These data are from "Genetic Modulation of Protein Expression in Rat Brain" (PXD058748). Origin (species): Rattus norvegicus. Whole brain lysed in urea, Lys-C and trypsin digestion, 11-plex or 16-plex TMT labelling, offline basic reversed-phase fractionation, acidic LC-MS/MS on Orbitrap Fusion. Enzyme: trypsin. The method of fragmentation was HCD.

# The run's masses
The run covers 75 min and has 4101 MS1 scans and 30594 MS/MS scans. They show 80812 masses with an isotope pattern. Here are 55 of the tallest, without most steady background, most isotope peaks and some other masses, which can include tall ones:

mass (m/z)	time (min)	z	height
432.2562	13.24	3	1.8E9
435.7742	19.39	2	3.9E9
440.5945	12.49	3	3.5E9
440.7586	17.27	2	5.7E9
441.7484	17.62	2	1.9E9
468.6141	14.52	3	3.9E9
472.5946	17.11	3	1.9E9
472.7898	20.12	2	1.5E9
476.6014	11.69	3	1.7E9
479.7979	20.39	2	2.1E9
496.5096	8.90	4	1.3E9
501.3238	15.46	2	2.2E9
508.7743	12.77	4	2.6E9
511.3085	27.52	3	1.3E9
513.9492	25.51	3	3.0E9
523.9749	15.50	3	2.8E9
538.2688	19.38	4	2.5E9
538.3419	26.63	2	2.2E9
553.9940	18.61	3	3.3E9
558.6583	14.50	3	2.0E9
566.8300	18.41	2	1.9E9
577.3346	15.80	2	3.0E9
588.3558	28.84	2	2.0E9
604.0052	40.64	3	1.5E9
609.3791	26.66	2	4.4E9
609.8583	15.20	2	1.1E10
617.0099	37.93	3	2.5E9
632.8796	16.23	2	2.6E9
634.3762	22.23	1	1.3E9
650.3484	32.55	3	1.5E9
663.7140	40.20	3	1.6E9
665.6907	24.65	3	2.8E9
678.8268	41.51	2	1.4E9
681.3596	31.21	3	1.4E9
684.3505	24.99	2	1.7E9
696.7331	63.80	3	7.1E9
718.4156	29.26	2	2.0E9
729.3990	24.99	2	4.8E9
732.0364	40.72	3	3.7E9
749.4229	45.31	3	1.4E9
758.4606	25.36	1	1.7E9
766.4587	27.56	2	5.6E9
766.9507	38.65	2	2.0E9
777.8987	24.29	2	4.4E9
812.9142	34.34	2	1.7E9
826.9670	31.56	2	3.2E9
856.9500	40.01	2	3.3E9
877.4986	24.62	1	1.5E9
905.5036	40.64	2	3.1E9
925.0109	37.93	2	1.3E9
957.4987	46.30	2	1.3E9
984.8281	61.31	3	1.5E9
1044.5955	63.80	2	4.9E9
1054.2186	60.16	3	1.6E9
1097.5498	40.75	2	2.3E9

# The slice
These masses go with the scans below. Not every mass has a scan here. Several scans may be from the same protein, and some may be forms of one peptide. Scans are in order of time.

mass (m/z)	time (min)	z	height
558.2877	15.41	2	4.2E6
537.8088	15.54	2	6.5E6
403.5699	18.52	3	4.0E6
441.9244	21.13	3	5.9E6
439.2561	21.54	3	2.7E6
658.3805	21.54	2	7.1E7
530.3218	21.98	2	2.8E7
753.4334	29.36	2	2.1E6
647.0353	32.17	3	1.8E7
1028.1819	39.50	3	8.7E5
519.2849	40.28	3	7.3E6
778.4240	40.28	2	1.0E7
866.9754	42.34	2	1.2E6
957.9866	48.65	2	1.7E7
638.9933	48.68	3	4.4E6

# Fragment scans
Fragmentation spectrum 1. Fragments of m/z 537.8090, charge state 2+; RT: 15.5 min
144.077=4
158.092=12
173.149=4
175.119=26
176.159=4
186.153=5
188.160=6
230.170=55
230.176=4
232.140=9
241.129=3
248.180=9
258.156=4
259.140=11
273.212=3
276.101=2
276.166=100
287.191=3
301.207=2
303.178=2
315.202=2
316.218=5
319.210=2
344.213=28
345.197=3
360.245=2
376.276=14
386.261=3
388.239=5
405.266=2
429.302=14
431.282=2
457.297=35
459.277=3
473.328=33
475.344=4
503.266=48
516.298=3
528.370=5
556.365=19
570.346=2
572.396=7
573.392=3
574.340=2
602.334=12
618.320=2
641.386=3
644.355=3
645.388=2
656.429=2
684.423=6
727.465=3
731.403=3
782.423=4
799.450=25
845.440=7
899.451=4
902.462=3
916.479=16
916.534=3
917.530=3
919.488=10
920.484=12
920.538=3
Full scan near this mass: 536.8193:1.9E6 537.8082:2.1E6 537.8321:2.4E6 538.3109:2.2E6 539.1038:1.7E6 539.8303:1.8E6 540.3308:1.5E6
Possible sequences: {"[+229.1629]-NLVQDTR": "confident, 99%"}
From: Adipocyte enhancer-binding protein 1 (Aebp1, A2RUV9)
Peak labels: 276.166 is y2+; 230.170 is tag ion; 457.297 is b2+; 344.213 is b1+; 175.119 is y1+; 799.450 is b5+; 556.365 is b3+; 429.302 is a2+; 158.092 is y1-NH3+; 259.140 is y2-NH3+; 684.423 is b4+; 316.218 is a1+; 528.370 is a3+; 782.423 is b5-NH3+; 258.156 is y2-H2O+; 731.403 is y6+; 656.429 is a4+; 618.320 is y5+

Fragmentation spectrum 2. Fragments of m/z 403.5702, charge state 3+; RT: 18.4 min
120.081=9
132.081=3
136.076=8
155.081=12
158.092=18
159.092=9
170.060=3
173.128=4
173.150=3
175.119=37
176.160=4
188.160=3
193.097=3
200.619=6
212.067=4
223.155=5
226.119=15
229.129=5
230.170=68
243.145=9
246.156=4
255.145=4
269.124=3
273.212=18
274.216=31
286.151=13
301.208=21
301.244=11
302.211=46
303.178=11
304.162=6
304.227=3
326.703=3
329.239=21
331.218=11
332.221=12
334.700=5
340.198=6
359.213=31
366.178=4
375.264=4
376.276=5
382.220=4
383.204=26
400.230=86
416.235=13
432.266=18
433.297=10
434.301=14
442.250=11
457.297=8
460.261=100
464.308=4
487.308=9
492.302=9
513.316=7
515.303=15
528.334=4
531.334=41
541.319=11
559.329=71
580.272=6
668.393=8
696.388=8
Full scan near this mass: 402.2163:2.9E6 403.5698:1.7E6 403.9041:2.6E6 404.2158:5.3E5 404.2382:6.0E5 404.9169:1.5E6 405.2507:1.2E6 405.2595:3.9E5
Possible sequences: {"[+229.1629]-ETVHIPGAR": "confident, 99%"}
From: HECT domain E3 ubiquitin protein ligase 4 (Hectd4, A0A8I5ZZM0)
Peak labels: 460.261 is b2+; 400.230 is y4+; 559.329 is b3+; 230.170 is tag ion; 531.334 is a3+; 175.119 is y1+; 359.213 is b1+; 383.204 is y4-NH3+; 432.266 is a2+; 158.092 is y1-NH3+; 226.119 is int. PGA; 286.151 is y3-NH3+; 155.081 is int. PG; 331.218 is a1+; 303.178 is y3+; 541.319 is b3-H2O+; 442.250 is b2-H2O+; 668.393 is a4+; 696.388 is b4+; 513.316 is y5+; 200.619 is y4++; 229.129 is y2-NH3+; 382.220 is y4-H2O+; 246.156 is y2+

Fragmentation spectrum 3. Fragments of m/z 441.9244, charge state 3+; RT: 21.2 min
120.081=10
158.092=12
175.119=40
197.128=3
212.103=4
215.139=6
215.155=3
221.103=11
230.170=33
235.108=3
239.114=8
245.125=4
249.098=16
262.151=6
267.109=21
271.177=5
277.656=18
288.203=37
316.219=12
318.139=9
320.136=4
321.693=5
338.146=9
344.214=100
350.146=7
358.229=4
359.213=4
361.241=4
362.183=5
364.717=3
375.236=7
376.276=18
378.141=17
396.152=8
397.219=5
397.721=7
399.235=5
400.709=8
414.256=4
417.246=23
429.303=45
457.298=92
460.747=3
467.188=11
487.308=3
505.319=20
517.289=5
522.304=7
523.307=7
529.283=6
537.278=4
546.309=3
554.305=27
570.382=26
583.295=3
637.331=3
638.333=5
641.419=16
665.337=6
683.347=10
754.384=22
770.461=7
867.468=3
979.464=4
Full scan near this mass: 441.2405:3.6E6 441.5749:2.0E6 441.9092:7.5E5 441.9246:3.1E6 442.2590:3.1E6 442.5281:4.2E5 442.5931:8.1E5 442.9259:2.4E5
Possible sequences: {"[+229.1629]-NIIAEHEIR": "confident, 99%"}
From: Ankyrin repeat and sterile alpha motif domain containing 1B (Anks1b, F1M2J2)
Peak labels: 344.214 is b1+; 457.298 is b2+; 429.303 is a2+; 175.119 is y1+; 288.203 is y2+; 230.170 is tag ion; 554.305 is y4+; 570.382 is b3+; 417.246 is y3+; 754.384 is y6+; 267.109 is int. EH; 277.656 is y4++; 378.141 is int. EHE-H2O; 249.098 is int. EH-H2O; 641.419 is b4+; 316.219 is a1+; 158.092 is y1-NH3+; 467.188 is int. AEHE; 683.347 is y5+; 338.146 is int. AEH; 239.114 is int. EH-CO; 396.152 is int. EHE; 770.461 is b5+; 665.337 is y5-H2O+; 399.235 is y3-H2O+; 271.177 is y2-NH3+; 537.278 is y4-NH3+; 320.136 is int. AEH-H2O; 867.468 is y7+

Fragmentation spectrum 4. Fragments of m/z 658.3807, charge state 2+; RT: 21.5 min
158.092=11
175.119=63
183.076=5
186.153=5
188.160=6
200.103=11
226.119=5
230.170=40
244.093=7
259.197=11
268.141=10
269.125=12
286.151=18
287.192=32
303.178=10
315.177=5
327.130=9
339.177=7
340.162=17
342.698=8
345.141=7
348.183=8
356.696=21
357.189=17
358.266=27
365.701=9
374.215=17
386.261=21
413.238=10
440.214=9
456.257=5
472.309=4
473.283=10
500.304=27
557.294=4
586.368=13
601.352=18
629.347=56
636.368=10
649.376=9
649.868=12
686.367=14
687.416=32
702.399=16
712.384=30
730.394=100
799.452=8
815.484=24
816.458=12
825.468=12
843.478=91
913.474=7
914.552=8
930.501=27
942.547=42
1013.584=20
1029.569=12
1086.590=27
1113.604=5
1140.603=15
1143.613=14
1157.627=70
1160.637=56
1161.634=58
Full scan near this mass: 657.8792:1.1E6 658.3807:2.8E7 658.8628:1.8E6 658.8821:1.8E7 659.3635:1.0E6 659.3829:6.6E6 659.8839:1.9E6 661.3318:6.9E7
Possible sequences: {"[+229.1629]-GVNETLVAQR": "confident, 99%"}
From: RAB11-binding protein RELCH (Relch, A0A8I5ZRA1)
Peak labels: 730.394 is b5+; 843.478 is b6+; 175.119 is y1+; 629.347 is b4+; 942.547 is b7+; 230.170 is tag ion; 687.416 is y6+; 287.192 is b1+; 712.384 is b5-H2O+; 358.266 is a2+; 930.501 is y8+; 500.304 is b3+; 815.484 is a6+; 386.261 is b2+; 1013.584 is b8+; 286.151 is y2-NH3+; 601.352 is a4+; 357.189 is y3-NH3+; 374.215 is y3+; 702.399 is a5+; 586.368 is y5+; 1029.569 is y9+; 825.468 is b6-H2O+; 649.868 is parent-NH3++; 816.458 is y7+; 200.103 is int. AQ; 158.092 is y1-NH3+; 259.197 is a1+; 473.283 is y4+; 303.178 is y2+; 327.130 is int. NET-H2O; 649.376 is parent-H2O++; 914.552 is a7+; 913.474 is y8-NH3+; 244.093 is int. NE; 345.141 is int. NET; 456.257 is y4-NH3+; 472.309 is a3+

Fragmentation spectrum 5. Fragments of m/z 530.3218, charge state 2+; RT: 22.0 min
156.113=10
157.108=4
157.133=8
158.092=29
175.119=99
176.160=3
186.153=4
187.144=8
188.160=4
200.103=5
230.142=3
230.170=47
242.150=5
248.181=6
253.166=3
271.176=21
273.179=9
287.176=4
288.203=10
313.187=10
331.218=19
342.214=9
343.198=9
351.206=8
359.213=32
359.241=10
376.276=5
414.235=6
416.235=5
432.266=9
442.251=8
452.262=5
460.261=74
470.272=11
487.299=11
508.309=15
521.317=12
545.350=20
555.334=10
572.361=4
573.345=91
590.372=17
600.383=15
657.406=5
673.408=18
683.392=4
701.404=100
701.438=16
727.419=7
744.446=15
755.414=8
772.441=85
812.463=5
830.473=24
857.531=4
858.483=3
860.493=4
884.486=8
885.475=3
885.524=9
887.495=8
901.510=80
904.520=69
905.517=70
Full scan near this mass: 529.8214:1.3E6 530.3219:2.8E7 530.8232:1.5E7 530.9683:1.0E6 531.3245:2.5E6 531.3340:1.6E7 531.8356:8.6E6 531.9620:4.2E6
Possible sequences: {"[+229.1629]-ETIQALR": "confident, 99%"}
From: RAB11-binding protein RELCH (Relch, A0A8I5ZRA1)
Peak labels: 701.404 is b4+; 175.119 is y1+; 573.345 is b3+; 772.441 is b5+; 460.261 is b2+; 230.170 is tag ion; 359.213 is b1+; 158.092 is y1-NH3+; 271.176 is y2-NH3+; 545.350 is a3+; 331.218 is a1+; 673.408 is a4+; 744.446 is a5+; 600.383 is y5+; 521.317 is parent-H2O++; 470.272 is y4-NH3+; 487.299 is y4+; 359.241 is y3+; 288.203 is y2+; 555.334 is b3-H2O+; 313.187 is int. IQA; 342.214 is y3-NH3+; 885.524 is b6+; 432.266 is a2+; 343.198 is int. TIQ; 755.414 is b5-NH3+; 442.251 is b2-H2O+; 414.235 is int. TIQA; 200.103 is int. QA; 242.150 is int. IQ; 157.108 is y1-H2O+; 683.392 is b4-H2O+; 857.531 is a6+

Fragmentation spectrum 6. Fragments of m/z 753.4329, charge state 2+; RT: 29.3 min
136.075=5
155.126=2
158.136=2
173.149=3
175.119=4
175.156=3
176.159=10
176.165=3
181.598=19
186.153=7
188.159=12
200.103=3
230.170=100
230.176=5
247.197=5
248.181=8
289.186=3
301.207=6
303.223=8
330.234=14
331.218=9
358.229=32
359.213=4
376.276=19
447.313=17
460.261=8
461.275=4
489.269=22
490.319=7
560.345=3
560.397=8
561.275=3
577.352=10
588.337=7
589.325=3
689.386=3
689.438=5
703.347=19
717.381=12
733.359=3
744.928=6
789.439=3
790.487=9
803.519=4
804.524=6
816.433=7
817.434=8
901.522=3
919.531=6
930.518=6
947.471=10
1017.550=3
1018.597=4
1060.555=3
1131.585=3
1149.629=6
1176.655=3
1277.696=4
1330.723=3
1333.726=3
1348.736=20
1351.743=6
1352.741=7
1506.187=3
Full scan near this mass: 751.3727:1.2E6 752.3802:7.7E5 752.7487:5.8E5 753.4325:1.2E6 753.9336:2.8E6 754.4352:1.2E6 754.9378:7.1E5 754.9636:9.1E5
Possible sequences: {"[+229.1629]-TEQDLLSNK[+229.1629]": "confident, 99%"}
From: N-lysine methyltransferase SETD6 (Setd6, D3ZSK5)
Peak labels: 230.170 is tag ion; 376.276 is y1+; 703.347 is b4+; 577.352 is y3+; 331.218 is b1+; 303.223 is a1+; 460.261 is b2+; 490.319 is y2+; 816.433 is b5+; 803.519 is y5+; 901.522 is y6-NH3+

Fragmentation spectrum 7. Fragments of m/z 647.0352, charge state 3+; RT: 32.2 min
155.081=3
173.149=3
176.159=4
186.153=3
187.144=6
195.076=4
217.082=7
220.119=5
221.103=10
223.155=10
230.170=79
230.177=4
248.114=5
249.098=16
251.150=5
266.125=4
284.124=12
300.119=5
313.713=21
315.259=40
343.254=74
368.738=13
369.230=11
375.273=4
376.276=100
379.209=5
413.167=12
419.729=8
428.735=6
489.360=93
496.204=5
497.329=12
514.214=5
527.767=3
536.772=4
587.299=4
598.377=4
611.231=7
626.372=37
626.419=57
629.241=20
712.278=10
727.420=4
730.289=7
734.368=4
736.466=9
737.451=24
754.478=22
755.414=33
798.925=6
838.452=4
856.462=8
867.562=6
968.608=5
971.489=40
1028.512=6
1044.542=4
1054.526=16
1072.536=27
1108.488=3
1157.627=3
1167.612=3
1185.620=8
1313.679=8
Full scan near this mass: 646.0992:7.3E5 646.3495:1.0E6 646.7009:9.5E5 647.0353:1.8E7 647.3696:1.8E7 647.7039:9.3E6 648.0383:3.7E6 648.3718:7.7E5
Possible sequences: {"[+229.1629]-IPGEETDTIQHIK[+229.1629]": "confident, 99%"}
From: Carnitine O-palmitoyltransferase 1, liver isoform (Cpt1a, P32198)
Peak labels: 376.276 is y1+; 489.360 is y2+; 230.170 is tag ion; 343.254 is b1+; 626.419 is y3+; 315.259 is a1+; 971.489 is b7+; 626.372 is b4+; 755.414 is b5+; 1072.536 is b8+; 737.451 is y4-NH3+; 754.478 is y4+; 313.713 is y3++; 629.241 is int. PGEETD; 1054.526 is b8-H2O+; 413.167 is int. PGEE; 497.329 is b3+; 284.124 is int. PGE; 369.230 is y4-NH3++; 223.155 is int. HI-CO; 736.466 is y4-H2O+; 1185.620 is b9+; 1313.679 is b10+; 856.462 is b6+; 217.082 is int. TD; 867.562 is y5+; 798.925 is y12++; 251.150 is int. HI; 379.209 is int. IQH; 514.214 is int. PGEET; 968.608 is y6+; 727.420 is a5+; 1044.542 is a8+; 266.125 is int. QH; 598.377 is a4+; 838.452 is b6-H2O+; 1167.612 is b9-H2O+; 1157.627 is a9+; 155.081 is int. PG

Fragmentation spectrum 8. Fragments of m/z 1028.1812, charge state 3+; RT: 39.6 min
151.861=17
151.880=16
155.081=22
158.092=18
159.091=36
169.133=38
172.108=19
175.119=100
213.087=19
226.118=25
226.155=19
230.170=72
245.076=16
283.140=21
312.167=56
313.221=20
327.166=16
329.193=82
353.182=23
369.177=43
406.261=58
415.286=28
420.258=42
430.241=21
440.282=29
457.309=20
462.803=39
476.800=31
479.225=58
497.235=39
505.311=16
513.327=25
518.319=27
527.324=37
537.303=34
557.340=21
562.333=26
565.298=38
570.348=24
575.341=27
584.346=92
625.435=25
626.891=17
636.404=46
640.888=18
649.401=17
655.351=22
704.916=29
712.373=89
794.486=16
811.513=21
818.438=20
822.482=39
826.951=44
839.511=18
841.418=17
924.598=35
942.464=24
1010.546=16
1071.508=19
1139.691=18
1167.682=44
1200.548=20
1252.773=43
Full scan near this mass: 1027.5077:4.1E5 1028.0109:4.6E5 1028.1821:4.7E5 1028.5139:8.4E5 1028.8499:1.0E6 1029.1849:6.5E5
Possible sequences: {"[+229.1629]-ARPVWITNLQEDETEETEGPQTPGR": "confident, 99%"}
From: Similar to WD repeat domain 53 (Predicted), isoform CRA_a (Wdr53, A6IRS7)
Peak labels: 175.119 is y1+; 584.346 is b8++; 712.373 is y7+; 329.193 is y3+; 230.170 is tag ion; 312.167 is y3-NH3+; 636.404 is b4-NH3+; 1167.682 is b8+; 826.951 is b12++; 420.258 is b5++; 822.482 is b5-NH3+; 527.324 is b7++; 159.091 is W immonium; 476.800 is b6++; 704.916 is b10++; 440.282 is b2-NH3+; 575.341 is b8-H2O++; 518.319 is b7-H2O++; 226.118 is int. PQ; 942.464 is y9+; 155.081 is int. GP; 655.351 is y6+; 430.241 is y4+; 283.140 is int. GPQ; 811.513 is a5+; 1200.548 is y11+; 818.438 is b12-NH3++; 457.309 is b2+; 1071.508 is y10+; 158.092 is y1-NH3+; 839.511 is b5+; 1139.691 is a8+; 640.888 is b9++; 841.418 is y8+; 327.166 is int. PQT; 245.076 is int. ED

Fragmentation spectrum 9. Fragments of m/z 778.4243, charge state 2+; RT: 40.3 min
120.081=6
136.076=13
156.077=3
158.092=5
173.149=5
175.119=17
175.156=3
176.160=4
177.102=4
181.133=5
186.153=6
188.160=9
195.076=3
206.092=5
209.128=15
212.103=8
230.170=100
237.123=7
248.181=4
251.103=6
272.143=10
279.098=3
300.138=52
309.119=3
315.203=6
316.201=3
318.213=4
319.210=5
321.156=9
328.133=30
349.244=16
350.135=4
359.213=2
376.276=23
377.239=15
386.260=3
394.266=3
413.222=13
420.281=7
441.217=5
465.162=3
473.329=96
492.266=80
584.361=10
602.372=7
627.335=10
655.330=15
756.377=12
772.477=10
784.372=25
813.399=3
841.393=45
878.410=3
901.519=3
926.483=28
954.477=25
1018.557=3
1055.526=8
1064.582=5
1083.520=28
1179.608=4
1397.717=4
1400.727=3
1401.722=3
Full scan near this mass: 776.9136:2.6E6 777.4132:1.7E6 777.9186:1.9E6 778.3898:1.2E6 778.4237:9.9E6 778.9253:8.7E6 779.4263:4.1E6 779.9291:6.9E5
Possible sequences: {"[+229.1629]-FDYEGLEPK[+229.1629]": "confident, 99%"}
From: Phosphoglucomutase 5 (Pgm5, A0A8I6AHF8)
Peak labels: 230.170 is tag ion; 473.329 is y2+; 492.266 is b2+; 841.393 is b5+; 926.483 is a6+; 1083.520 is b7+; 784.372 is b4+; 954.477 is b6+; 376.276 is y1+; 349.244 is a1+; 655.330 is b3+; 377.239 is b1+; 136.076 is Y immonium; 756.377 is a4+; 772.477 is y5+; 627.335 is a3+; 584.361 is y3-H2O+; 1055.526 is a7+; 602.372 is y3+; 120.081 is F immonium; 251.103 is int. DY-CO; 1064.582 is y7+; 1179.608 is y8+; 350.135 is int. YEG; 901.519 is y6+; 813.399 is a5+; 279.098 is int. DY; 465.162 is int. DYEG

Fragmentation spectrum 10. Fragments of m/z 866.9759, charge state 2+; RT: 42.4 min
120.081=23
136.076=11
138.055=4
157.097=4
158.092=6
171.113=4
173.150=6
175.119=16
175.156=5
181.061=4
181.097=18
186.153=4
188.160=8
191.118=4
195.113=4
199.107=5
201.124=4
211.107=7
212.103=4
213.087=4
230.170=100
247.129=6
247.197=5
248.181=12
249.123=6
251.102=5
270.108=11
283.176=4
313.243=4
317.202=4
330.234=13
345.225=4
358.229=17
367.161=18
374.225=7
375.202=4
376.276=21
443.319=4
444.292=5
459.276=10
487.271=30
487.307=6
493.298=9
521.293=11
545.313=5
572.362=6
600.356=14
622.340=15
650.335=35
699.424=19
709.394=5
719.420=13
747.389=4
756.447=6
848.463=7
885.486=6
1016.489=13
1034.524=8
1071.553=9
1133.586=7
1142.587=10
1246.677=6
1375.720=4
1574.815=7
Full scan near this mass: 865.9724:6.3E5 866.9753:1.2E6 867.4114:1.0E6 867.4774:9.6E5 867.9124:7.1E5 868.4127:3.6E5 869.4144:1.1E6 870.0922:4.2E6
Possible sequences: {"[+229.1629]-QELVGEEGAFVIGR": "confident, 99%"}
From: N-lysine methyltransferase SETD6 (Setd6, D3ZSK5)
Peak labels: 230.170 is tag ion; 487.271 is b2+; 120.081 is F immonium; 699.424 is b4+; 358.229 is b1+; 175.119 is y1+; 600.356 is b3+; 719.420 is y7+; 330.234 is a1+; 459.276 is a2+; 1142.587 is b9+; 1071.553 is b8+; 1034.524 is y10+; 1133.586 is y11+; 848.463 is y8+; 885.486 is b6+; 158.092 is y1-NH3+; 1246.677 is y12+; 756.447 is b5+; 572.362 is a3+; 444.292 is y4+; 345.225 is y3+; 375.202 is int. GAFV; 1375.720 is y13+

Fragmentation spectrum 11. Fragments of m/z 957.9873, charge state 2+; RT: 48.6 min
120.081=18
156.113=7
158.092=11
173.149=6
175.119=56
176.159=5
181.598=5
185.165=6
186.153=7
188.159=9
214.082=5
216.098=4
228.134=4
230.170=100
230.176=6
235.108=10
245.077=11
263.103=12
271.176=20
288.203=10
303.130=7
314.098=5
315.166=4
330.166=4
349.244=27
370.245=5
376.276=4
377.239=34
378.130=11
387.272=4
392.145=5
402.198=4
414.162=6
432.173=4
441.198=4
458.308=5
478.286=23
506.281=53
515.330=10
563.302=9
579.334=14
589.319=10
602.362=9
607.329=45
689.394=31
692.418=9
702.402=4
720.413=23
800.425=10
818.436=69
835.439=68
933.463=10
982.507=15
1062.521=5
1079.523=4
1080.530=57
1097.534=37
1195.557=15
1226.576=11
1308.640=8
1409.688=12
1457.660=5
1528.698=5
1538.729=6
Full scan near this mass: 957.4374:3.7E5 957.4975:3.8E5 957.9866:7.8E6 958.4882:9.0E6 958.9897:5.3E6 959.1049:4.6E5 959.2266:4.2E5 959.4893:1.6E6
Possible sequences: {"[+229.1629]-FETIDFDESSGAVLR": "confident, 99%"}
From: Receptor-type tyrosine-protein phosphatase S (Ptprs, Q64605)
Peak labels: 230.170 is tag ion; 818.436 is y8+; 835.439 is b5+; 1080.530 is y10+; 175.119 is y1+; 506.281 is b2+; 607.329 is b3+; 1097.534 is b7+; 377.239 is b1+; 689.394 is y7+; 349.244 is a1+; 720.413 is b4+; 478.286 is a2+; 271.176 is y2-NH3+; 120.081 is F immonium; 1195.557 is y11+; 982.507 is b6+; 579.334 is a3+; 1409.688 is y13+; 263.103 is int. DF; 158.092 is y1-NH3+; 1226.576 is b8+; 378.130 is int. DFD; 245.077 is int. DE; 515.330 is y5+; 800.425 is y8-H2O+; 589.319 is b3-H2O+; 288.203 is y2+; 933.463 is y9+; 235.108 is int. DF-CO; 692.418 is a4+; 602.362 is y6+; 1308.640 is y12+; 303.130 is int. SSGA; 1538.729 is y14+; 1528.698 is b12+; 1457.660 is b11+; 1062.521 is y10-H2O+; 458.308 is y4+; 370.245 is y3-NH3+; 392.145 is int. FDE; 216.098 is int. SGA; 330.166 is int. TID; 315.166 is int. SGAV; 387.272 is y3+; 228.134 is int. GAV; 702.402 is b4-H2O+; 1079.523 is b7-H2O+

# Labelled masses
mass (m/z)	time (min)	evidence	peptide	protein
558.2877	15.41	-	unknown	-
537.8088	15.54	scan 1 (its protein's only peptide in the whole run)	[+229.1629]-NLVQDTR	Aebp1 (rests on one peptide)
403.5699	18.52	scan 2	[+229.1629]-ETVHIPGAR	Hectd4
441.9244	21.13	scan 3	[+229.1629]-NIIAEHEIR	Anks1b
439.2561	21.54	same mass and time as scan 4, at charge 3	[+229.1629]-GVNETLVAQR	Relch
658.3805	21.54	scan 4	[+229.1629]-GVNETLVAQR	Relch
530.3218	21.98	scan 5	[+229.1629]-ETIQALR	Relch
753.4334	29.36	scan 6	[+229.1629]-TEQDLLSNK[+229.1629]	Setd6
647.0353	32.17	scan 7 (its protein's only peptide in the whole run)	[+229.1629]-IPGEETDTIQHIK[+229.1629]	Cpt1a (rests on one peptide)
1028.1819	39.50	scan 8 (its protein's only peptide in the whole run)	[+229.1629]-ARPVWITNLQEDETEETEGPQTPGR	Wdr53 (rests on one peptide)
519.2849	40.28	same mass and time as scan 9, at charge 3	[+229.1629]-FDYEGLEPK[+229.1629]	Pgm5
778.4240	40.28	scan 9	[+229.1629]-FDYEGLEPK[+229.1629]	Pgm5
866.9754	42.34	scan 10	[+229.1629]-QELVGEEGAFVIGR	Setd6
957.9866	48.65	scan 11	[+229.1629]-FETIDFDESSGAVLR	Ptprs
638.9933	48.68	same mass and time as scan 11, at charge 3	[+229.1629]-FETIDFDESSGAVLR	Ptprs

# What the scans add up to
- Scans 4 and 5: 2 peptides of RAB11-binding protein RELCH (Relch, A0A8I5ZRA1). These scans cover residues 216-222 and 1004-1013 of its 1226 residues.
- Scans 6 and 10: 2 peptides of N-lysine methyltransferase SETD6 (Setd6, D3ZSK5). These scans cover residues 346-359 and 434-442 of its 474 residues.